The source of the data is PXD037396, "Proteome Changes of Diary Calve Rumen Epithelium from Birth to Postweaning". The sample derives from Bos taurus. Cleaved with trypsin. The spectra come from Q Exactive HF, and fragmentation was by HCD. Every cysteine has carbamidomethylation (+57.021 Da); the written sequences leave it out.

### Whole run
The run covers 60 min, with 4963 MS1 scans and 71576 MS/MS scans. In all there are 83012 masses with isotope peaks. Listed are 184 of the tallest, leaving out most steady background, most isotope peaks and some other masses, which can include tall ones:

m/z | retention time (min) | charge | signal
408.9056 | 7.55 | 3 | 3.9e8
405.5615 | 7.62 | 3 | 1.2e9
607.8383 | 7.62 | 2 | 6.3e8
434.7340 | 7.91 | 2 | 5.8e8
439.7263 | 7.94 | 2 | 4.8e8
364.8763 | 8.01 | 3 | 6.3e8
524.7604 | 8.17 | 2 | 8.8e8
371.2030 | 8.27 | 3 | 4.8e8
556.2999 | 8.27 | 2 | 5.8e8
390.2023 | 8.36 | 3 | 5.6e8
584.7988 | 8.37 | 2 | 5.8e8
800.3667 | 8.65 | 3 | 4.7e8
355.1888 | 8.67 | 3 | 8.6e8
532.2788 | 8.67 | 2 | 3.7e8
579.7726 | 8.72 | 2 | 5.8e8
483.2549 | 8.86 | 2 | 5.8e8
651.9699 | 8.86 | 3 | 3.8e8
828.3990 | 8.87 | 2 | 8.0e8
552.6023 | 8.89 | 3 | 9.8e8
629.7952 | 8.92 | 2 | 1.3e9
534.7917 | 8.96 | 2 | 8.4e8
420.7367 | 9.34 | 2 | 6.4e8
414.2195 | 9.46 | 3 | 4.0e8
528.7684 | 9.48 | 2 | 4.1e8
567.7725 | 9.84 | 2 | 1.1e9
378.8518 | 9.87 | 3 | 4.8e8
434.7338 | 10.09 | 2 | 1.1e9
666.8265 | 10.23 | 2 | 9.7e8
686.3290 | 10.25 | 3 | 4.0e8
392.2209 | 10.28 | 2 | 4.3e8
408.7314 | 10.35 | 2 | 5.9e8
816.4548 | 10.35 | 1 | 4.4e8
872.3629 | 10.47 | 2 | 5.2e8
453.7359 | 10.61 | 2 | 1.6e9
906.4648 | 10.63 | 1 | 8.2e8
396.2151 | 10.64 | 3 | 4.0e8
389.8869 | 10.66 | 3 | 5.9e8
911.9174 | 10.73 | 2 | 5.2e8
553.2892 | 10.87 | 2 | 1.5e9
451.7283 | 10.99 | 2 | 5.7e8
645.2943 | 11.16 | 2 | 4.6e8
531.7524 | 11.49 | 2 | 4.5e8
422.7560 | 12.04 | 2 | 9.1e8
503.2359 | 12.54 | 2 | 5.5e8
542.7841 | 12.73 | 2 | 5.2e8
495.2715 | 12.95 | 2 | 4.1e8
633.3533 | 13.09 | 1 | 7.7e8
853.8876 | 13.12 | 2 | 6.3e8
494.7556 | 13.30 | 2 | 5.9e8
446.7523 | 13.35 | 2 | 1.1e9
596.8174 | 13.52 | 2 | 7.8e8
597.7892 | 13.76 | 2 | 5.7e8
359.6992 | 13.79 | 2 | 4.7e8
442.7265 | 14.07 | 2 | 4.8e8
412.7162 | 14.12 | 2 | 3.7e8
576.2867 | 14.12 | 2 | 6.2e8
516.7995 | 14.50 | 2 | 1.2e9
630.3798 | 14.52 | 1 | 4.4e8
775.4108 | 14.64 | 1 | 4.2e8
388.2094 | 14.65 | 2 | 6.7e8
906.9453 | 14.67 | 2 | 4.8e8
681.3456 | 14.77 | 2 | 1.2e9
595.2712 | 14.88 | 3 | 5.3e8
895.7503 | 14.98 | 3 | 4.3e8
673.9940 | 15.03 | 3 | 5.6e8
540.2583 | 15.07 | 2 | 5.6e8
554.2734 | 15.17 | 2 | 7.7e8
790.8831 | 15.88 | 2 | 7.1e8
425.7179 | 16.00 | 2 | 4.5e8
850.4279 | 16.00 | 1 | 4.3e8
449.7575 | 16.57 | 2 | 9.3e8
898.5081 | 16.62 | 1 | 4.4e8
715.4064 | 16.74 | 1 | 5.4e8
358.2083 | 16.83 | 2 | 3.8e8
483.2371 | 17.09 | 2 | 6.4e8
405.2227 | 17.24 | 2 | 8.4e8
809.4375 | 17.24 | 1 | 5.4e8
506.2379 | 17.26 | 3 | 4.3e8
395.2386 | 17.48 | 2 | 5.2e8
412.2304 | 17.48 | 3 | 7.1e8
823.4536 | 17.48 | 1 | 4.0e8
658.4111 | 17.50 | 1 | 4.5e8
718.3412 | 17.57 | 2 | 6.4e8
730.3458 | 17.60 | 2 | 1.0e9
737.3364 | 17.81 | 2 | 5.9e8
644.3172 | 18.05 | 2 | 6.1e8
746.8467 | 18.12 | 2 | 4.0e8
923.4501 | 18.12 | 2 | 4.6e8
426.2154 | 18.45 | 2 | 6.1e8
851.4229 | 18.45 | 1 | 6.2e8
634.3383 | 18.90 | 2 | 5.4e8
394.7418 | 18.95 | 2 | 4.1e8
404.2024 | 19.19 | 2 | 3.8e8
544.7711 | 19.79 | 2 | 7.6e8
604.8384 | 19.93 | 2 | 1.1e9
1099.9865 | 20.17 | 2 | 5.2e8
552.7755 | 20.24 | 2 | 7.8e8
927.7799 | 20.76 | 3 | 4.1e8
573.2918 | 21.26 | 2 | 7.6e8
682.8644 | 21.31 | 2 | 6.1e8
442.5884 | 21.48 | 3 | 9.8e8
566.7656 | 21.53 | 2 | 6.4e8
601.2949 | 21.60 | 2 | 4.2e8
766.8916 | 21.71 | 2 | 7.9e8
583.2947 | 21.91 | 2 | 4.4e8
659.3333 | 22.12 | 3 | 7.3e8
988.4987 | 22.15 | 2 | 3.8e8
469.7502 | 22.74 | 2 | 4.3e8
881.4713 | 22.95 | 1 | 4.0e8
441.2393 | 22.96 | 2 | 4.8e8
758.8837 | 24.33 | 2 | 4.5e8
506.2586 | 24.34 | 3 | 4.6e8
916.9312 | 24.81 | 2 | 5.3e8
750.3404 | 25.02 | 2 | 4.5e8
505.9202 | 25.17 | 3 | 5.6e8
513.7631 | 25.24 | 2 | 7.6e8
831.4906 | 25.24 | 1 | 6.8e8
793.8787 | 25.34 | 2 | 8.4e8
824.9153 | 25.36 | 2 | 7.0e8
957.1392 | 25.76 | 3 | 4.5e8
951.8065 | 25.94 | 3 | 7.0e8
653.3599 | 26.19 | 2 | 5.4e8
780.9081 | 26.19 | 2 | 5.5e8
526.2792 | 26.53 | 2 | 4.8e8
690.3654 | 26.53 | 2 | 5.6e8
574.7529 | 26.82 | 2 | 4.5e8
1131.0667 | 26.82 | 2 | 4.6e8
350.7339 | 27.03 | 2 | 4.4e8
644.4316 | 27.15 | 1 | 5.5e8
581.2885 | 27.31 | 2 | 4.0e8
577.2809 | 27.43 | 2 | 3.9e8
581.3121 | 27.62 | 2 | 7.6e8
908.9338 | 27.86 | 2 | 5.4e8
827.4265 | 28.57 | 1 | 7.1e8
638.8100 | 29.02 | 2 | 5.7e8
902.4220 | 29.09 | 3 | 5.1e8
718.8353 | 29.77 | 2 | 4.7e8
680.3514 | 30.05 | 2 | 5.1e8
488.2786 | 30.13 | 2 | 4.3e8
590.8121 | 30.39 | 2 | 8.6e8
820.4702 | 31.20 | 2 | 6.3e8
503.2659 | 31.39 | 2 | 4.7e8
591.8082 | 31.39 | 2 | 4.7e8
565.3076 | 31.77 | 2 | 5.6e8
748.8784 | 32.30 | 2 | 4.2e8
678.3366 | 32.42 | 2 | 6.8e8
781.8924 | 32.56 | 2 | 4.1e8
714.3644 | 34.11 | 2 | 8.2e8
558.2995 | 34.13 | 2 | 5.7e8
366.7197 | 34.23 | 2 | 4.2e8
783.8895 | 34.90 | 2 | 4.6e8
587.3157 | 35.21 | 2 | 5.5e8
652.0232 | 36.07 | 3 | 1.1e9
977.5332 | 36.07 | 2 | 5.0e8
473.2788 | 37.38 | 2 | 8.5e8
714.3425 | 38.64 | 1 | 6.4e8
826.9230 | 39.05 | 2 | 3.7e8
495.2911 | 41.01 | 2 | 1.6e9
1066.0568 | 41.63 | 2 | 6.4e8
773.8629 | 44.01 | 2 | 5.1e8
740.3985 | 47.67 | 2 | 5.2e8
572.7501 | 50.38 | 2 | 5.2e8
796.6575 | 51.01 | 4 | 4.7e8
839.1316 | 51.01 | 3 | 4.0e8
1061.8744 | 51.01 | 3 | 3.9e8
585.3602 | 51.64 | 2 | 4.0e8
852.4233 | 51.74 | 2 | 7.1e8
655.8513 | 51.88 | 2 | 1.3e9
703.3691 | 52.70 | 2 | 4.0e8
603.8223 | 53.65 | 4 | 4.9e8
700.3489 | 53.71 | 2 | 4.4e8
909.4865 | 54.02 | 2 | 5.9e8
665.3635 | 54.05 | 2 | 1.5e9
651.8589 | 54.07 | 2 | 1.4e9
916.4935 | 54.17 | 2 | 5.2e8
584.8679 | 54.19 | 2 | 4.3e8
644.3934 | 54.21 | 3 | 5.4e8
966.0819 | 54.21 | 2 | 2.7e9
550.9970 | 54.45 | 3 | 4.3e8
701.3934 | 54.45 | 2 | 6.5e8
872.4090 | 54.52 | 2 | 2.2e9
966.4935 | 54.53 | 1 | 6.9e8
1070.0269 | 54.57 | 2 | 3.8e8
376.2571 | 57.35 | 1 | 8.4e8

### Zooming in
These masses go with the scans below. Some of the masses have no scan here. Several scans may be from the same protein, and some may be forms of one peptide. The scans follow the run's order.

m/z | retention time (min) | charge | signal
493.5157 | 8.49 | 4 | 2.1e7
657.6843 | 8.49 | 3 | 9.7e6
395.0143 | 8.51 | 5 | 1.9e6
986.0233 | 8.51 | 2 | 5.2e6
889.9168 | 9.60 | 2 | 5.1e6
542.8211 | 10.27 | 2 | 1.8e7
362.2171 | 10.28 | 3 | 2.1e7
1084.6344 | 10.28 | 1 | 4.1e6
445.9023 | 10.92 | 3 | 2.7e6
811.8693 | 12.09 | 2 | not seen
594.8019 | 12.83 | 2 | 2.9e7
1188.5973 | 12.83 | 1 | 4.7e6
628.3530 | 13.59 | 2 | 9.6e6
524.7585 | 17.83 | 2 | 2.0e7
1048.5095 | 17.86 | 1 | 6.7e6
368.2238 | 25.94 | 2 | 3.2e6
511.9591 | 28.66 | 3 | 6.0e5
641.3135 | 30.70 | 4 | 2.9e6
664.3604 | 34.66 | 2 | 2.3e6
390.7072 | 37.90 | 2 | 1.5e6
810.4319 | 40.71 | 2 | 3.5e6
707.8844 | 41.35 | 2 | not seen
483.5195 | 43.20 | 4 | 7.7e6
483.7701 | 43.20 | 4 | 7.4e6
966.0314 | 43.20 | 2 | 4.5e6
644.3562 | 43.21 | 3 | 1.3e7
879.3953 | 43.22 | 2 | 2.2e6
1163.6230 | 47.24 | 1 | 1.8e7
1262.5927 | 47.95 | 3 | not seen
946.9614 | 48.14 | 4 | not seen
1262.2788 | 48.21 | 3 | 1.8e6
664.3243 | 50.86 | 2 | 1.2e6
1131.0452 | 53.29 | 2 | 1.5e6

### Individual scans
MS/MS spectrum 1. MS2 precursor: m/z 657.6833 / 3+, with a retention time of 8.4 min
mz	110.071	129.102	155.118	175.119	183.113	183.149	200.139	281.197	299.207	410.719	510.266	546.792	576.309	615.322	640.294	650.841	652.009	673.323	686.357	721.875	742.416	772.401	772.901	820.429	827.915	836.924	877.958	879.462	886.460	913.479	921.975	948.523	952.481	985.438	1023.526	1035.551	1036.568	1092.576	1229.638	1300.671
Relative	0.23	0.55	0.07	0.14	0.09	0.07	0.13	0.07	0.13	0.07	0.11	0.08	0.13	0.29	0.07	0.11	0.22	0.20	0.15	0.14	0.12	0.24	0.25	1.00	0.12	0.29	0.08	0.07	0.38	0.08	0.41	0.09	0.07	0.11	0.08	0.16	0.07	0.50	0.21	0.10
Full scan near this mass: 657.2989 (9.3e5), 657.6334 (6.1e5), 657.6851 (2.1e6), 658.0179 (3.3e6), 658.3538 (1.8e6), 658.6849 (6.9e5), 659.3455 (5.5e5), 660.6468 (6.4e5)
Proposed peptide: KAVETAAAHGSKPNVYATR (prob. 99%)
From: Protein-glutamine gamma-glutamyltransferase K (TGM1, F1MBB7)
Identified fragments: 175.119 (y1) | 510.266 (y4) | 820.429 (y7) | 410.719 (y7++) | 948.523 (y8) | 1035.551 (y9) | 1092.576 (y10) | 546.792 (y10++) | 1229.638 (y11) | 615.322 (y11++) | 1300.671 (y12) | 650.841 (y12++) | 686.357 (y13++) | 721.875 (y14++) | 772.401 (y15++) | 836.924 (y16++) | 886.460 (y17++) | 921.975 (y18++) | 200.139 (b2) | 299.207 (b3) | 742.416 (b8) | 879.462 (b9) | 1023.526 (b11) | 576.309 (b12++) | 827.915 (y16-H2O++) | 183.113 (b2-NH3) | 281.197 (b3-H2O) | 652.009 (prec-NH3+++) | 110.071 (Imm-H) | 772.901 (y15++ 13C)

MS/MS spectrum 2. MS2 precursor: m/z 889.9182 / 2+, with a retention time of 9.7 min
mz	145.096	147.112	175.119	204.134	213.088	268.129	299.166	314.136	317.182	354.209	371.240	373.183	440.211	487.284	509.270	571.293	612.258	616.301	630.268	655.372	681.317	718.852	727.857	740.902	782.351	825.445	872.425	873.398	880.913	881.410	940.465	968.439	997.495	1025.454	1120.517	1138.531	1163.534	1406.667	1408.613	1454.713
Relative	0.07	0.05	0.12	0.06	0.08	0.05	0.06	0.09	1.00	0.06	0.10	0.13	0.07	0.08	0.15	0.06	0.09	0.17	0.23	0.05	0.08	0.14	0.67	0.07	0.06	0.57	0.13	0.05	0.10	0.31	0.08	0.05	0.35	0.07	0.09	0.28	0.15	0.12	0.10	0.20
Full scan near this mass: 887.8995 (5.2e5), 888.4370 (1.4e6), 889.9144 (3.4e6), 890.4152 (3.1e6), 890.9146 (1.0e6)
Proposed peptide: RTDKDSEISCSEPVR (prob. 90%)
From: Epithelial cell adhesion molecule (EPCAM, Q3T0L5)
Identified fragments: 175.119 (y1) | 371.240 (y3) | 1163.534 (y10) | 1406.667 (y12) | 373.183 (b3) | 616.301 (b5) | 1408.613 (b12) | 354.209 (y3-NH3) | 880.913 (prec-H2O++) | 881.410 (prec-NH3++) | 314.136 (SEP internal)

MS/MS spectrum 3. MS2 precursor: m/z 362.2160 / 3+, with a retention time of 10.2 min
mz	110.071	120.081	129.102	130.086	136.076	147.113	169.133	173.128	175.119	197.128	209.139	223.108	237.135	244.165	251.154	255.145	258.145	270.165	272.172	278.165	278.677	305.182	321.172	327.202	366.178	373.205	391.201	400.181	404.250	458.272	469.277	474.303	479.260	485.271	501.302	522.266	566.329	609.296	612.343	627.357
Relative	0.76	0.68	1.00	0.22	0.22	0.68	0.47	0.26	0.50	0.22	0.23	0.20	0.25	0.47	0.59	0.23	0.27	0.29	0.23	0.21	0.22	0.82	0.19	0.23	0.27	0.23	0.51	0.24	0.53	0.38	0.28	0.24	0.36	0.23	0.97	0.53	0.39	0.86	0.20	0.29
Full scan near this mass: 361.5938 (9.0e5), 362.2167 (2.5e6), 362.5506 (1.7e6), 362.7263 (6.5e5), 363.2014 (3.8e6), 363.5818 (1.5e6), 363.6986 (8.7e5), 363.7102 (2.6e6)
Proposed peptide: IKENVPVGTK (prob. 99%)
From: Desmocollin-2 (DSC2, P33545)
Identified fragments: 147.113 (y1) | 305.182 (y3) | 404.250 (y4) | 501.302 (y5) | 251.154 (y5++) | 485.271 (b4) | 129.102 (y1-H2O) | 130.086 (y1-NH3) | 566.329 (b5-H2O) | 258.145 (VGT internal)

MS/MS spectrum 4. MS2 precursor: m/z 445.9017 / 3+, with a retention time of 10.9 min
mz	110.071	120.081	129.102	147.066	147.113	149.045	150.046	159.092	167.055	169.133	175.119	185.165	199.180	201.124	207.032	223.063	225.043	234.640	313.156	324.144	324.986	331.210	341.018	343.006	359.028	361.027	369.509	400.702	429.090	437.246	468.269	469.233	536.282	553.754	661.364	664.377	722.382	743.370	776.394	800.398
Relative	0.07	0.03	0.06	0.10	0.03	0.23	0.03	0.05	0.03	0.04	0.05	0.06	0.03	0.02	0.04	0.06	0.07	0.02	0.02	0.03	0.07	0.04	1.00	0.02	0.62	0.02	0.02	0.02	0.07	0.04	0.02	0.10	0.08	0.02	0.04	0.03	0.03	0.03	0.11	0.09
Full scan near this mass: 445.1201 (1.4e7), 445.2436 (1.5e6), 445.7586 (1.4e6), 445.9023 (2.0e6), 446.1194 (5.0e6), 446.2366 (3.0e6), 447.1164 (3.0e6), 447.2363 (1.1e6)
Proposed peptide: VIWHGSSTHGVR (prob. 99%)
From: Collagen type XV alpha 1 chain (COL15A1, F1MUC5)
Identified fragments: 175.119 (y1) | 331.210 (y3) | 468.269 (y4) | 234.640 (y4++) | 743.370 (y7) | 800.398 (y8) | 400.702 (y8++) | 469.233 (y9++) | 313.156 (y9+++) | 553.754 (y10-NH3++) | 185.165 (a2) | 110.071 (Imm-H) | 159.092 (Imm-W)

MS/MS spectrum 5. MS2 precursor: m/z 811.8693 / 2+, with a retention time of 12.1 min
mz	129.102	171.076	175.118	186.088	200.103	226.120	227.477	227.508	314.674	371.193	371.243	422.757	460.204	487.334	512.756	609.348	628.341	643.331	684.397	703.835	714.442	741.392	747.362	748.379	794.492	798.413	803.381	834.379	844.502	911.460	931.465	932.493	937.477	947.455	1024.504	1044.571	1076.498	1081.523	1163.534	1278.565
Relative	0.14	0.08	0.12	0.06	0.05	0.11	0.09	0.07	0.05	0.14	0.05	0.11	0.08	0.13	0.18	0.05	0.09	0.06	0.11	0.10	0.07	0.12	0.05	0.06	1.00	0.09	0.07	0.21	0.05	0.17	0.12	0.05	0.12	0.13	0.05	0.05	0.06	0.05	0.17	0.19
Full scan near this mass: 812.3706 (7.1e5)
Compared with scan 2, the neutral mass is about 156.10 Da lighter. Recurring here: scan 2's y1, y3 and y10. Moved by the same mass: scan 2's b5 to 460.204 (b4 here).
Proposed peptide: TDKDSEISCSEPVR (prob. 99%)
From: Epithelial cell adhesion molecule (EPCAM, Q3T0L5)
Identified fragments: 175.118 (y1) | 371.243 (y3) | 834.379 (y7) | 947.455 (y8) | 1076.498 (y9) | 1163.534 (y10) | 1278.565 (y11) | 703.835 (y12++) | 460.204 (b4)

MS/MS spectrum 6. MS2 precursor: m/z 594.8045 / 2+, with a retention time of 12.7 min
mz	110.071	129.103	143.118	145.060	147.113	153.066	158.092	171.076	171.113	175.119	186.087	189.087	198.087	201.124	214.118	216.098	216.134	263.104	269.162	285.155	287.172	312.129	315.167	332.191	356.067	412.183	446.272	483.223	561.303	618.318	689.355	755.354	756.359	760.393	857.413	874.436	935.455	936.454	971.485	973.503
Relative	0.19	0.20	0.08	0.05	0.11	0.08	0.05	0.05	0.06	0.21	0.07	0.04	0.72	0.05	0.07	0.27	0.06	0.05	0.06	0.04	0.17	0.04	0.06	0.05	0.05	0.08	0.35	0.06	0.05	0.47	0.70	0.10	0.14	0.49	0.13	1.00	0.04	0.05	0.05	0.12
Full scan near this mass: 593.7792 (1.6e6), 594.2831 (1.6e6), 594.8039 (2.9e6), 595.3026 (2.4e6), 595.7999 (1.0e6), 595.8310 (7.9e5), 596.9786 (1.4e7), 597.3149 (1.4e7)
Proposed peptide: GSAVNAAGDGTIR (prob. 99%)
From: Protein-glutamine gamma-glutamyltransferase K (TGM1, F1MBB7)
Identified fragments: 175.119 (y1) | 446.272 (y4) | 561.303 (y5) | 618.318 (y6) | 689.355 (y7) | 760.393 (y8) | 874.436 (y9) | 973.503 (y10) | 145.060 (b2) | 216.098 (b3) | 315.167 (b4) | 158.092 (y1-NH3) | 857.413 (y9-NH3) | 198.087 (b3-H2O) | 412.183 (b5-NH3) | 483.223 (b6-NH3) | 287.172 (a4) | 143.118 (AV-CO internal) | 171.113 (AV internal) | 186.087 (NA internal) | 214.118 (VN internal) | 285.155 (AVN internal)

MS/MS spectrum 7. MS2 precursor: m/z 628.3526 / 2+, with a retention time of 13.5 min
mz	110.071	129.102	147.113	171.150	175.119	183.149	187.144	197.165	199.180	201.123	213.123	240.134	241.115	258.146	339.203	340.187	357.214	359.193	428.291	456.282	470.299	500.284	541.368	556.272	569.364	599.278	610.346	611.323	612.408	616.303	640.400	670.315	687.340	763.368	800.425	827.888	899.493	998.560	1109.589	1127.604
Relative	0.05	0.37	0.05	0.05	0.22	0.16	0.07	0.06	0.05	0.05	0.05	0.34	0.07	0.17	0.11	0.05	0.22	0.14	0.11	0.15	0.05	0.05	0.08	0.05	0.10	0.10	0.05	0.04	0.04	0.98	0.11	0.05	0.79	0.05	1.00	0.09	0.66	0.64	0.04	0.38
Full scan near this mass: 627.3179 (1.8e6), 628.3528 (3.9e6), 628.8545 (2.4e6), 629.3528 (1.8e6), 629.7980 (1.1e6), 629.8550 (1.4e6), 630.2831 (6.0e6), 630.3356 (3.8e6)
Proposed peptide: KEVVLAPGASER (prob. 99%)
From: Protein-glutamine gamma-glutamyltransferase K (TGM1, F1MBB7)
Identified fragments: 175.119 (y1) | 616.303 (y6) | 687.340 (y7) | 800.425 (y8) | 899.493 (y9) | 998.560 (y10) | 1127.604 (y11) | 258.146 (b2) | 357.214 (b3) | 456.282 (b4) | 569.364 (b5) | 640.400 (b6) | 599.278 (y6-NH3) | 670.315 (y7-NH3) | 1109.589 (y11-H2O) | 240.134 (b2-H2O) | 241.115 (b2-NH3) | 339.203 (b3-H2O) | 340.187 (b3-NH3) | 541.368 (a5) | 612.408 (a6)

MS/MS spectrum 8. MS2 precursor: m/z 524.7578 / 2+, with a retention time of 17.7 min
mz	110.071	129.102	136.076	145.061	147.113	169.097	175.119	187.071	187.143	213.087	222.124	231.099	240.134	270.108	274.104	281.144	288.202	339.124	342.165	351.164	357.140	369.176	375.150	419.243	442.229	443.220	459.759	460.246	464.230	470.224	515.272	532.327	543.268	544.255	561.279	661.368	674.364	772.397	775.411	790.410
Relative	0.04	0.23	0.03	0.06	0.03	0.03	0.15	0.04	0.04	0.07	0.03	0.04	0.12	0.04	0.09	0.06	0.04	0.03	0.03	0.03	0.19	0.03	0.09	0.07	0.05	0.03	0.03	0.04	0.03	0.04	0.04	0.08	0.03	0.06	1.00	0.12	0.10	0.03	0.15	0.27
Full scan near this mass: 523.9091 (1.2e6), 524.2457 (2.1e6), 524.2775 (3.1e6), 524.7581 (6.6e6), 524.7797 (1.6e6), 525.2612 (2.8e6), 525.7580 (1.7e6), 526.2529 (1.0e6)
Proposed peptide: SGETIPMASR (prob. 99%)
From: Protein-glutamine gamma-glutamyltransferase K (TGM1, F1MBB7)
Identified fragments: 175.119 (y1) | 464.230 (y4) | 561.279 (y5) | 281.144 (y5++) | 674.364 (y6) | 775.411 (y7) | 145.061 (b2) | 274.104 (b3) | 375.150 (b4) | 543.268 (y5-H2O) | 544.255 (y5-NH3) | 357.140 (b4-H2O) | 470.224 (b5-H2O) | 187.071 (GE internal) | 213.087 (ET-H2O internal) | 231.099 (ET internal)

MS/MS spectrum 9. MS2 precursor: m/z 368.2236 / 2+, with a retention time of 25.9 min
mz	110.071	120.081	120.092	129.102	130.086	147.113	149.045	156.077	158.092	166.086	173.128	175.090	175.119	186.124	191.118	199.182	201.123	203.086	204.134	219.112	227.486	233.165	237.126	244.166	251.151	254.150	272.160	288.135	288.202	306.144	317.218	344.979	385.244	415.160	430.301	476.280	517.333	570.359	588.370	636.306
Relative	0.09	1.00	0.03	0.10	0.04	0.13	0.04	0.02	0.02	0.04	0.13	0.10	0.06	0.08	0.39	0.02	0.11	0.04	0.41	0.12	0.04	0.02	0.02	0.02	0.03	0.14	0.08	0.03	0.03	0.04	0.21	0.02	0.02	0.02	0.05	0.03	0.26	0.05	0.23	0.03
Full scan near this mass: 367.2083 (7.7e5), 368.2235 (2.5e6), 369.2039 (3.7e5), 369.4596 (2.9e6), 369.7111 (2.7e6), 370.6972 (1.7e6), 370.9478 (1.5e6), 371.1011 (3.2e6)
Proposed peptide: FASLIGK (prob. 95%)
From: Keratin, type II cytoskeletal 80 (KRT80, A0JND2) (or a close relative)
Identified fragments: 147.113 (y1) | 204.134 (y2) | 317.218 (y3) | 430.301 (y4) | 517.333 (y5) | 588.370 (y6) | 219.112 (b2) | 306.144 (b3) | 129.102 (y1-H2O) | 130.086 (y1-NH3) | 186.124 (y2-H2O) | 570.359 (y6-H2O) | 288.135 (b3-H2O) | 191.118 (a2) | 173.128 (SL-CO internal) | 201.123 (SL internal) | 254.150 (ASL-H2O internal) | 272.160 (ASL internal) | 385.244 (ASLI internal) | 120.081 (Imm-F)

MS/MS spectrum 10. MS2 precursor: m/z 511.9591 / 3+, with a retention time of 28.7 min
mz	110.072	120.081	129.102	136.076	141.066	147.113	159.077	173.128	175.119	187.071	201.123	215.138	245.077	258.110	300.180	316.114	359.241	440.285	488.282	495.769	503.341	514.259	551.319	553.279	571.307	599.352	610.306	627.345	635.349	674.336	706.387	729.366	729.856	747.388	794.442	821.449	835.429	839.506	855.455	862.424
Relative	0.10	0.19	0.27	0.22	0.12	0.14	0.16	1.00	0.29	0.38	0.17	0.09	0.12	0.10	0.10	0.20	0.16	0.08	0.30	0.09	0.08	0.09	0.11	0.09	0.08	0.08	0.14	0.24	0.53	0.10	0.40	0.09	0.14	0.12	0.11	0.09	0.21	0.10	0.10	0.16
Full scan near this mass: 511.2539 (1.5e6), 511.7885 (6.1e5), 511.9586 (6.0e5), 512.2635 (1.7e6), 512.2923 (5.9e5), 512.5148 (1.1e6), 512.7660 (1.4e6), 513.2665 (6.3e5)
Proposed peptide: LDRELIDKYQLK (prob. 99%)
From: Desmocollin-2 (DSC2, P33545)
Identified fragments: 147.113 (y1) | 551.319 (y4) | 794.442 (y6) | 514.259 (b4) | 627.345 (b5) | 855.455 (b7) | 129.102 (y1-H2O) | 201.123 (a2) | 599.352 (a5) | 136.076 (Imm-Y)

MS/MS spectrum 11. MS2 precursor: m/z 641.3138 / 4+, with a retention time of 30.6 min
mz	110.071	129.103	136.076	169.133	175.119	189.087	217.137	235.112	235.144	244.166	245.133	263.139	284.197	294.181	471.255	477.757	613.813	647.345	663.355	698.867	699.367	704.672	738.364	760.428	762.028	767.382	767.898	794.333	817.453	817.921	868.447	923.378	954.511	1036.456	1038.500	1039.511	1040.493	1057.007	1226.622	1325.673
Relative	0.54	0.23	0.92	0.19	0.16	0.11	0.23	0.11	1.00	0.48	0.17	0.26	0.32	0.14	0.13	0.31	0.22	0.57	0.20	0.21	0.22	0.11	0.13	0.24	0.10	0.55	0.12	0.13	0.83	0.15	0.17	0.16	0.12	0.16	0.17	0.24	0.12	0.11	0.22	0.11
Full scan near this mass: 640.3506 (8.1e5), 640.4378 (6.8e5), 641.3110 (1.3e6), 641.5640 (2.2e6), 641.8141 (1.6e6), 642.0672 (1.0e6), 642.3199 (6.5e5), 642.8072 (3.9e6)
Proposed peptide: VYSTNDFTTHAVGGSAHGIGGTLGSR (prob. 99%)
From: Desmocollin-2 (DSC2, P33545)
Identified fragments: 175.119 (y1) | 647.345 (y7) | 760.428 (y8) | 817.453 (y9) | 954.511 (y10) | 477.757 (y10++) | 1226.622 (y14) | 613.813 (y14++) | 1325.673 (y15) | 663.355 (y15++) | 698.867 (y16++) | 817.921 (y18++) | 868.447 (y19++) | 704.672 (y22+++) | 738.364 (y23+++) | 767.382 (y24+++) | 263.139 (b2) | 245.133 (b2-H2O) | 1057.007 (b22-H2O++) | 235.144 (a2) | 189.087 (ST internal) | 110.071 (Imm-H) | 136.076 (Imm-Y) | 699.367 (y16++ 13C)

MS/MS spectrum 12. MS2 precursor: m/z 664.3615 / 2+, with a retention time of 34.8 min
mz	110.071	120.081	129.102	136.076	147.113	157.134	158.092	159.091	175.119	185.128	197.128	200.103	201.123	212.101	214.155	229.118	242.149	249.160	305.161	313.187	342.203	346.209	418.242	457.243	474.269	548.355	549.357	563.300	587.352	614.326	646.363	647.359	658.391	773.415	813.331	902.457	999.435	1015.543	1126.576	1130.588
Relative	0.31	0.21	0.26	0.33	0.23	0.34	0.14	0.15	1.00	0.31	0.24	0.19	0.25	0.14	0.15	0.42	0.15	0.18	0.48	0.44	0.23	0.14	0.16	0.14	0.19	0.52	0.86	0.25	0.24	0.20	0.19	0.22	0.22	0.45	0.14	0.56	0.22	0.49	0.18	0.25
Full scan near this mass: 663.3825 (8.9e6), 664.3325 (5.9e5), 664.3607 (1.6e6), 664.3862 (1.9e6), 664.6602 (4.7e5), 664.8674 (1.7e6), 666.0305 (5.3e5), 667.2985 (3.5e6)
Proposed peptide: LAQLEDALQQAK (prob. 99%)
From: Keratin, type II cytoskeletal 80 (KRT80, A0JND2) (or a close relative)
Identified fragments: 147.113 (y1) | 346.209 (y3) | 474.269 (y4) | 587.352 (y5) | 658.391 (y6) | 773.415 (y7) | 902.457 (y8) | 1015.543 (y9) | 185.128 (b2) | 313.187 (b3) | 129.102 (y1-H2O) | 201.123 (y2-NH3) | 457.243 (y4-NH3) | 1126.576 (y10-NH3) | 563.300 (y10-H2O++) | 157.134 (a2)

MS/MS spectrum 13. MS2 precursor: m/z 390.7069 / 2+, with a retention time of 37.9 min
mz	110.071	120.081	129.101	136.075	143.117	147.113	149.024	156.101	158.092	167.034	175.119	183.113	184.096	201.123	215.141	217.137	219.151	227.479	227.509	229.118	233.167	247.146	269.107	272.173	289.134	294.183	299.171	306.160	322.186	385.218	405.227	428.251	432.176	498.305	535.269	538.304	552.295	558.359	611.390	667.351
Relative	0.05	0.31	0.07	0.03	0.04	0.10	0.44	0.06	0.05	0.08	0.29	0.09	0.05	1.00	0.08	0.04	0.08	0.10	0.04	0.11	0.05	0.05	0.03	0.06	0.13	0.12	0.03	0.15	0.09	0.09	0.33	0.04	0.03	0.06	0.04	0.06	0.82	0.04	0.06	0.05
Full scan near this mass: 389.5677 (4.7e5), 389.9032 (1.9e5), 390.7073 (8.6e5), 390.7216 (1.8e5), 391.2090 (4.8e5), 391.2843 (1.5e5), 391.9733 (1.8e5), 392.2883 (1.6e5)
Proposed peptide: no reliable match

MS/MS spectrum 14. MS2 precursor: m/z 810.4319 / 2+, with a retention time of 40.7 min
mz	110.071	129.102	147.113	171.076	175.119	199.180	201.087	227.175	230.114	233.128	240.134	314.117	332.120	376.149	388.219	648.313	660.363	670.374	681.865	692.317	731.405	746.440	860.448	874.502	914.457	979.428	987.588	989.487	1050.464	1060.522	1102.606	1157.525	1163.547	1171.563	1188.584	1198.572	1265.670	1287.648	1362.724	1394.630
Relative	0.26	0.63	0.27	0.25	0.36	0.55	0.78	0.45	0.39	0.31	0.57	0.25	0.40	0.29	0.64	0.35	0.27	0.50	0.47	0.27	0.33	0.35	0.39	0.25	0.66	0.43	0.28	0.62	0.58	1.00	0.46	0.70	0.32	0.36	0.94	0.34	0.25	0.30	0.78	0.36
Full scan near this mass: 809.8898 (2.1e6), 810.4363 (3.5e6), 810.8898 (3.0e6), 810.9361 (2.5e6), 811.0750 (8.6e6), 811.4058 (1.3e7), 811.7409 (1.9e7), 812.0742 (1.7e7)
Proposed peptide: EKPYDLQSLQSALK (prob. 99%)
From: Epithelial cell adhesion molecule (EPCAM, Q3T0L5)
Identified fragments: 147.113 (y1) | 746.440 (y7) | 874.502 (y8) | 987.588 (y9) | 1102.606 (y10) | 1265.670 (y11) | 1362.724 (y12) | 681.865 (y12++) | 129.102 (y1-H2O) | 240.134 (b2-H2O) | 376.149 (PYD internal)
Another precursor seems to contribute: EAMVQAEEAAAEITR (2+), giving 175.119 (y1) | 201.087 (b2) | 660.363 (y6) | 731.405 (y7) | 860.448 (y8) | 989.487 (y9) | 1060.522 (y10) | 1188.584 (y11) | 1287.648 (y12)

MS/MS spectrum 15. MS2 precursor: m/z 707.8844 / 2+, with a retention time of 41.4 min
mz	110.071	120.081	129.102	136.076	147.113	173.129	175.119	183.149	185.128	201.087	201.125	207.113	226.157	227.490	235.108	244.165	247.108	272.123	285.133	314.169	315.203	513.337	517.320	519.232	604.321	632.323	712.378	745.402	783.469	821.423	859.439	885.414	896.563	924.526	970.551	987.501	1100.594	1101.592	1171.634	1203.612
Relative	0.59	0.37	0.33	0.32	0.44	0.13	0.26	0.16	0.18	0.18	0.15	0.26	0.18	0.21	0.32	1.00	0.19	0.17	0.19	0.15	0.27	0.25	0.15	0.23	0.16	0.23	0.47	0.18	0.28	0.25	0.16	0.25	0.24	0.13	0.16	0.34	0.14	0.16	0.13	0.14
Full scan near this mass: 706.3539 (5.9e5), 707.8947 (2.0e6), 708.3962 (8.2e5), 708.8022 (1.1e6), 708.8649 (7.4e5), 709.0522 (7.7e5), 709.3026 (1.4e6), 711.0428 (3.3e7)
Proposed peptide: IAEMTDLQPVLGK (prob. 80%) or something else (prob. 20%)
From: Pitrilysin metalloproteinase 1 (PITRM1, F1MFA3), if the peptide is right
Identified fragments: 147.113 (y1) | 513.337 (y5) | 970.551 (y9) | 1101.592 (y10) | 185.128 (b2) | 314.169 (b3) | 129.102 (y1-H2O)

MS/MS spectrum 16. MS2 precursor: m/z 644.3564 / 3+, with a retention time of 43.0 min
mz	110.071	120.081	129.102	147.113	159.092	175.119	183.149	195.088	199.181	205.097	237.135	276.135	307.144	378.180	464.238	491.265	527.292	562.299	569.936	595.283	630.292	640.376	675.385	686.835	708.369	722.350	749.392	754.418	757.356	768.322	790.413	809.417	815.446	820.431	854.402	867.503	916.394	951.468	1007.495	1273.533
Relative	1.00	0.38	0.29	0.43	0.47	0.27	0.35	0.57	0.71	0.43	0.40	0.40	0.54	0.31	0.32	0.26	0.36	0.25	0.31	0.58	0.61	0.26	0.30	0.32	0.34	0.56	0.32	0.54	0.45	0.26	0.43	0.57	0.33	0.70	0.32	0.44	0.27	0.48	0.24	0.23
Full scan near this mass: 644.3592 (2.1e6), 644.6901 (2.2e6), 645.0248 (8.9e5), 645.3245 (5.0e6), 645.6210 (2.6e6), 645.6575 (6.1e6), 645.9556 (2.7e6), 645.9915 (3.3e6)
Proposed peptide: VHLVDQGAMLLNISGHVK (prob. 99%)
From: Protein-glutamine gamma-glutamyltransferase K (TGM1, F1MBB7)
Identified fragments: 147.113 (y1) | 527.292 (y5) | 640.376 (y6) | 754.418 (y7) | 867.503 (y8) | 237.135 (b2) | 749.392 (b7) | 820.431 (b8) | 951.468 (b9) | 129.102 (y1-H2O) | 110.071 (Imm-H)

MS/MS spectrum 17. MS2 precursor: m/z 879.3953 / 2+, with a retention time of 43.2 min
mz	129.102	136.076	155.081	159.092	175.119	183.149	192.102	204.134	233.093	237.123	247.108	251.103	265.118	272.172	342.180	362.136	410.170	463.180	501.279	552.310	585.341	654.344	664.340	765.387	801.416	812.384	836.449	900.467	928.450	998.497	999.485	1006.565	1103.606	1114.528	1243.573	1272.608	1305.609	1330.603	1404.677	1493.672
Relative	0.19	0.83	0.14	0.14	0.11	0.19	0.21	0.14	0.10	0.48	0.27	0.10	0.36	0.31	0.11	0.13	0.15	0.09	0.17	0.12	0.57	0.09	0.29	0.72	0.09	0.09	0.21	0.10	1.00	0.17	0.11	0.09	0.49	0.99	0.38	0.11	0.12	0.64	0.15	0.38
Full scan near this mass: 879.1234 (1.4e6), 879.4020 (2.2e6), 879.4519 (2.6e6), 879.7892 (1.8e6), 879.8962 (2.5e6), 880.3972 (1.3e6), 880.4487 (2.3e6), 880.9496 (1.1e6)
Proposed peptide: YTYSEWYTYTQPR (prob. 99%)
From: Desmocollin-2 (DSC2, P33545)
Identified fragments: 175.119 (y1) | 272.172 (y2) | 501.279 (y4) | 664.340 (y5) | 765.387 (y6) | 928.450 (y7) | 1114.528 (y8) | 1243.573 (y9) | 1330.603 (y10) | 1493.672 (y11) | 265.118 (b2) | 247.108 (b2-H2O) | 410.170 (b3-H2O) | 237.123 (a2) | 233.093 (YS-H2O internal) | 251.103 (YS internal) | 136.076 (Imm-Y) | 159.092 (Imm-W)
Another precursor seems to contribute: KYGGPPPDSVYSGVQPGIGTEVFVGK (3+), giving 204.134 (y2) | 836.449 (y8) | 998.497 (b10) | 1103.606 (y11) | 1305.609 (b13) | 1404.677 (b14)

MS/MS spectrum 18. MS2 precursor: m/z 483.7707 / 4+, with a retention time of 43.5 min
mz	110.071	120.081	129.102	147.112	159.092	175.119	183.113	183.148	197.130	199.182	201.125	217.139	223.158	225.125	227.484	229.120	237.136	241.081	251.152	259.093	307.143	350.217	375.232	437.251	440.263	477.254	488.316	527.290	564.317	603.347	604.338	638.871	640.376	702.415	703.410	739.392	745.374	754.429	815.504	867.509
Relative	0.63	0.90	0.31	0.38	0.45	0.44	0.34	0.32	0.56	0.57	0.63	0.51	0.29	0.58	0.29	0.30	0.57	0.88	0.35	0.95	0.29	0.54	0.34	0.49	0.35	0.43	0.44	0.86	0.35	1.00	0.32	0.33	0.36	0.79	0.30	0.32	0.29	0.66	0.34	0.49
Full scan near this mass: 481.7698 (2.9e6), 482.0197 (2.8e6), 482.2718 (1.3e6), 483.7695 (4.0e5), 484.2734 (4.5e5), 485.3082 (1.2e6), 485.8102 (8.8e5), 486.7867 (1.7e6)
Proposed peptide: VHLVDQGAMLLNISGHVK selected as M+1 (prob. 99%)
From: Protein-glutamine gamma-glutamyltransferase K (TGM1, F1MBB7)
Identified fragments: 147.112 (y1) | 440.263 (y4) | 527.290 (y5) | 640.376 (y6) | 754.429 (y7) | 867.509 (y8) | 237.136 (b2) | 350.217 (b3) | 564.317 (b5) | 129.102 (y1-H2O) | 110.071 (Imm-H)

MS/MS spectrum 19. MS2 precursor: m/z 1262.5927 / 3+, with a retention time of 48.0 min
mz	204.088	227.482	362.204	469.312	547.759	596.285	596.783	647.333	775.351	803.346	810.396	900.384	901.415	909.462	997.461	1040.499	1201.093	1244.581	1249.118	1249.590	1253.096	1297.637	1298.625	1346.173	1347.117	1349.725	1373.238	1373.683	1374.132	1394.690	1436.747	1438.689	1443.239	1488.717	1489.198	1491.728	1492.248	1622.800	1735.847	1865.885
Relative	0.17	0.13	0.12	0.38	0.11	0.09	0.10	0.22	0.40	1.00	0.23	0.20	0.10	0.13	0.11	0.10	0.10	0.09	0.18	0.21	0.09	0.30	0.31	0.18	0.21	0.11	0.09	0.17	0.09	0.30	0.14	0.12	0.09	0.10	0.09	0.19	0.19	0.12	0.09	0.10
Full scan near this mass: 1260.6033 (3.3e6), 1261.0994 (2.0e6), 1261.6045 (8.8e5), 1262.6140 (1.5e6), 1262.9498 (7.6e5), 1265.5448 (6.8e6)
Proposed peptide: YGPQYGHPPPPPPPPEYGPHADSPVLMVYGLDQSK selected as M+1 (prob. 90%)
From: Heterogeneous nuclear ribonucleoprotein L (HNRNPL, A0AAA9T365)
Identified fragments: 362.204 (y3) | 647.333 (y6) | 810.396 (y7) | 909.462 (y8) | 1040.499 (y9) | 1349.725 (y12) | 1436.747 (y13) | 1622.800 (y15) | 1249.118 (y23++) | 1297.637 (y24++) | 1346.173 (y25++) | 1394.690 (y26++) | 1443.239 (y27++) | 1491.728 (y28++) | 803.346 (b7) | 900.384 (b8) | 997.461 (b9) | 547.759 (b10++) | 596.285 (b11++) | 1438.689 (b27++) | 775.351 (a7) | 596.783 (b11++ 13C)

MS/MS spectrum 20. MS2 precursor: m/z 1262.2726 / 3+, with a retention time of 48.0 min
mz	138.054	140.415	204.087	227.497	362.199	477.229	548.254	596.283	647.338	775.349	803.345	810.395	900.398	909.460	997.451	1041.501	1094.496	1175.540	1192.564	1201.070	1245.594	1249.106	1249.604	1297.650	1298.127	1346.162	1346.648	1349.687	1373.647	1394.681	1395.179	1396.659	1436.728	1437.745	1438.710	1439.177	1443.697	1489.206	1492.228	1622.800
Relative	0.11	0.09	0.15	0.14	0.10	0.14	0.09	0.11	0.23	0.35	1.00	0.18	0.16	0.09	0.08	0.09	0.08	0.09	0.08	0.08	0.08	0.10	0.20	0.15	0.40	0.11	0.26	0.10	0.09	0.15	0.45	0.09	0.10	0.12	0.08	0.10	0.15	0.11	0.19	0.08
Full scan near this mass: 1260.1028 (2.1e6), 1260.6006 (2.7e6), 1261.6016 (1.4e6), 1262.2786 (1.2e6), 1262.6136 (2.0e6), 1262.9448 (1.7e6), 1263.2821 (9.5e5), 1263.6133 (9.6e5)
Proposed peptide: YGPQYGHPPPPPPPPEYGPHADSPVLMVYGLDQSK (prob. 90%)
From: Heterogeneous nuclear ribonucleoprotein L (HNRNPL, A0AAA9T365)
Identified fragments: 362.199 (y3) | 477.229 (y4) | 647.338 (y6) | 810.395 (y7) | 909.460 (y8) | 1349.687 (y12) | 1436.728 (y13) | 1622.800 (y15) | 1249.106 (y23++) | 1297.650 (y24++) | 1346.162 (y25++) | 1394.681 (y26++) | 803.345 (b7) | 900.398 (b8) | 997.451 (b9) | 1094.496 (b10) | 596.283 (b11++) | 775.349 (a7) | 1249.604 (y23++ 13C) | 1395.179 (y26++ 13C)

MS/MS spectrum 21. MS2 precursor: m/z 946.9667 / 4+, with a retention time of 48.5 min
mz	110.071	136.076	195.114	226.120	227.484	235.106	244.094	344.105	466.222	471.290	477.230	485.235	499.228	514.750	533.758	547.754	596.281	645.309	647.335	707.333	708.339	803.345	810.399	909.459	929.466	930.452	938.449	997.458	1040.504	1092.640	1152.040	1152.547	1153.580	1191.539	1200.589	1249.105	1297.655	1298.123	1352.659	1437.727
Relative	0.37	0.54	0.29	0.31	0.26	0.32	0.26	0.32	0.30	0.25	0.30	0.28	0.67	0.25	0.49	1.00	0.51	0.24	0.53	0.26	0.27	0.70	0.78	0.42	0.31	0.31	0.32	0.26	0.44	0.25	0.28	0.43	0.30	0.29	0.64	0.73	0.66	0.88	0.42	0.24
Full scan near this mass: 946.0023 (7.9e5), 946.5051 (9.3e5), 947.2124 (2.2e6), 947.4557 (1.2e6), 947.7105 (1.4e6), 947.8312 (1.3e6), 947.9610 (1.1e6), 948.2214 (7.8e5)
Same neutral mass as scan 20, in a different charge state and at about the same time. Recurring here: scan 20's b7, b9, b11++, y4, y6, y7, y8 and y23++.
Proposed peptide: YGPQYGHPPPPPPPPEYGPHADSPVLMVYGLDQSK (prob. 90%)
From: Heterogeneous nuclear ribonucleoprotein L (HNRNPL, A0AAA9T365)
Identified fragments: 477.230 (y4) | 647.335 (y6) | 810.399 (y7) | 909.459 (y8) | 1040.504 (y9) | 1153.580 (y10) | 1152.040 (y21++) | 1200.589 (y22++) | 1249.105 (y23++) | 803.345 (b7) | 997.458 (b9) | 499.228 (b9++) | 547.754 (b10++) | 1191.539 (b11) | 596.281 (b11++) | 195.114 (PP internal) | 226.120 (PQ internal) | 244.094 (DQ internal) | 110.071 (Imm-H) | 136.076 (Imm-Y) | 1152.547 (y21++ 13C)

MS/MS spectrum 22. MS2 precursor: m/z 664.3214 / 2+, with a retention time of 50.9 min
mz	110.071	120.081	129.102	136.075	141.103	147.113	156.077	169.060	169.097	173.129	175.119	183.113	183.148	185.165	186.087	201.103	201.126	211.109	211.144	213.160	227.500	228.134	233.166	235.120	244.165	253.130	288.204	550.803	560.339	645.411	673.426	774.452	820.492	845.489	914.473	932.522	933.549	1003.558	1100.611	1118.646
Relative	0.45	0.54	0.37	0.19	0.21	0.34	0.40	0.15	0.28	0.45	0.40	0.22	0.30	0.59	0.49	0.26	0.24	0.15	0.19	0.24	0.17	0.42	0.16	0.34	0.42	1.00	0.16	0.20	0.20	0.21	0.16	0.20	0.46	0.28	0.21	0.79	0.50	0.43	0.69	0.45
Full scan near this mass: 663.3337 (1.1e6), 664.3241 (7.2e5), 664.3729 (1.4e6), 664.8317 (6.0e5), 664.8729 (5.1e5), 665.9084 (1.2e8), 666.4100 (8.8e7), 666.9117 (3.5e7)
Proposed peptide: ANPMSNFSLLPH (prob. 75%) or something else (prob. 25%)
From: Sulfotransferase (SULT2B1, A1A4N6), if the peptide is right
Identified fragments: 156.077 (y1) | 253.130 (y2) | 914.473 (y8) | 186.087 (b2) | 235.120 (y2-H2O) | 169.060 (b2-NH3) | 110.071 (Imm-H) | 120.081 (Imm-F)

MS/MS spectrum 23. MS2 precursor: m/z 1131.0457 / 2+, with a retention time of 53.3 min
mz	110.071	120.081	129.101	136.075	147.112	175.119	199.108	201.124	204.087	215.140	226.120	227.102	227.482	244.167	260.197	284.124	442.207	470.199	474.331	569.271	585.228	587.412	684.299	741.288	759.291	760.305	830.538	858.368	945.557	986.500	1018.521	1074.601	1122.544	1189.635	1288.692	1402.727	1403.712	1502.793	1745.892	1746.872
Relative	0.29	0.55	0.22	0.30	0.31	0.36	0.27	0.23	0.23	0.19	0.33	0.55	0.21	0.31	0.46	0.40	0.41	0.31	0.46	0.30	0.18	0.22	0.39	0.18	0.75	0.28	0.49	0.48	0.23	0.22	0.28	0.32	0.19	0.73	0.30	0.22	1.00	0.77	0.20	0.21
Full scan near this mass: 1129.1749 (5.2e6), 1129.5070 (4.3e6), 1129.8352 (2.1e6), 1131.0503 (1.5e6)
Proposed peptide: SSDPEGWVDVDEN(+0.98)SGVITILK (prob. 99%)
From: a variant or close relative of Desmocollin-2 (DSC2, P33545)
Identified fragments: 147.112 (y1) | 260.197 (y2) | 474.331 (y4) | 587.412 (y5) | 830.538 (y8) | 945.557 (y9) | 1074.601 (y10) | 1189.635 (y11) | 1288.692 (y12) | 1403.712 (y13) | 1502.793 (y14) | 1745.892 (y16) | 986.500 (y18++) | 759.291 (b7) | 858.368 (b8) | 129.101 (y1-H2O) | 741.288 (b7-H2O) | 1122.544 (prec-NH3++) | 199.108 (PE-CO internal) | 215.140 (IT internal) | 227.102 (PE internal) | 284.124 (PEG internal) | 569.271 (PEGWV internal) | 684.299 (PEGWVD internal)

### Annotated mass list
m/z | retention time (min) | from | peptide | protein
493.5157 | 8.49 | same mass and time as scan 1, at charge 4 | KAVETAAAHGSKPNVYATR | TGM1
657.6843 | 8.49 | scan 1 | KAVETAAAHGSKPNVYATR | TGM1
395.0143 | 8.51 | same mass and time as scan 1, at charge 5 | KAVETAAAHGSKPNVYATR | TGM1
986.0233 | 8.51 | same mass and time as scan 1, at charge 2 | KAVETAAAHGSKPNVYATR | TGM1
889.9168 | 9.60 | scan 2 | RTDKDSEISCSEPVR | EPCAM
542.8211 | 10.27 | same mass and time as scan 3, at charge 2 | IKENVPVGTK | DSC2
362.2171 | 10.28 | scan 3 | IKENVPVGTK | DSC2
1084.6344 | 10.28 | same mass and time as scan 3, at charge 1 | IKENVPVGTK | DSC2
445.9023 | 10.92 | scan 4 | VIWHGSSTHGVR | COL15A1
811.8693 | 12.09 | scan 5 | TDKDSEISCSEPVR | EPCAM
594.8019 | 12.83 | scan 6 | GSAVNAAGDGTIR | TGM1
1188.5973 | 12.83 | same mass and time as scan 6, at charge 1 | GSAVNAAGDGTIR | TGM1
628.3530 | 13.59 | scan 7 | KEVVLAPGASER | TGM1
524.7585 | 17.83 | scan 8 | SGETIPMASR | TGM1
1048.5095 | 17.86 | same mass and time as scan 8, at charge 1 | SGETIPMASR | TGM1
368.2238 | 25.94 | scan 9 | FASLIGK | KRT80 (or a close relative)
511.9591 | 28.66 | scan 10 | LDRELIDKYQLK | DSC2
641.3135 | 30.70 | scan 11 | VYSTNDFTTHAVGGSAHGIGGTLGSR | DSC2
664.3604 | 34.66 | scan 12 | LAQLEDALQQAK | KRT80 (or a close relative)
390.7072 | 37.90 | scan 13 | unknown | -
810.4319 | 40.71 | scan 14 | EKPYDLQSLQSALK | EPCAM
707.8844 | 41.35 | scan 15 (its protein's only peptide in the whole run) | IAEMTDLQPVLGK (uncertain) | PITRM1, if the peptide is right (rests on one peptide)
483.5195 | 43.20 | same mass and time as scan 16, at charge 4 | VHLVDQGAMLLNISGHVK | TGM1
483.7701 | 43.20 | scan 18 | VHLVDQGAMLLNISGHVK selected as M+1 | TGM1
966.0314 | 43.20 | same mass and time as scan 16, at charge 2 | VHLVDQGAMLLNISGHVK | TGM1
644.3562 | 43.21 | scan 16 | VHLVDQGAMLLNISGHVK | TGM1
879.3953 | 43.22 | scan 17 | YTYSEWYTYTQPR | DSC2
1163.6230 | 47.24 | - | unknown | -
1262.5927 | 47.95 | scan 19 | YGPQYGHPPPPPPPPEYGPHADSPVLMVYGLDQSK selected as M+1 | HNRNPL
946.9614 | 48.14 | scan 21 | YGPQYGHPPPPPPPPEYGPHADSPVLMVYGLDQSK | HNRNPL
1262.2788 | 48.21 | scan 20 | YGPQYGHPPPPPPPPEYGPHADSPVLMVYGLDQSK | HNRNPL
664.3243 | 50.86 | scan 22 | ANPMSNFSLLPH (uncertain) | SULT2B1, if the peptide is right
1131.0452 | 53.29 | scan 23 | SSDPEGWVDVDEN(+0.98)SGVITILK | a variant or close relative of DSC2

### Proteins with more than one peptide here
- Scans 1, 6, 7, 8, 16 and 18: 5 peptides of Protein-glutamine gamma-glutamyltransferase K (TGM1, F1MBB7). These scans cover residues 125-137, 586-604, 665-676, 688-705 and 835-844 of its 847 residues.
- Scans 2, 5 and 14: 3 peptides of Epithelial cell adhesion molecule (EPCAM, Q3T0L5). These scans cover residues 126-140 and 154-167 of its 314 residues.
- Scans 3, 10, 11, 17 and 23: 5 peptides of Desmocollin-2 (DSC2, P33545) or of its close relatives.
- Scans 9 and 12: 2 peptides of Keratin, type II cytoskeletal 80 (KRT80, A0JND2). These scans cover residues 94-100 and 345-356 of its 422 residues.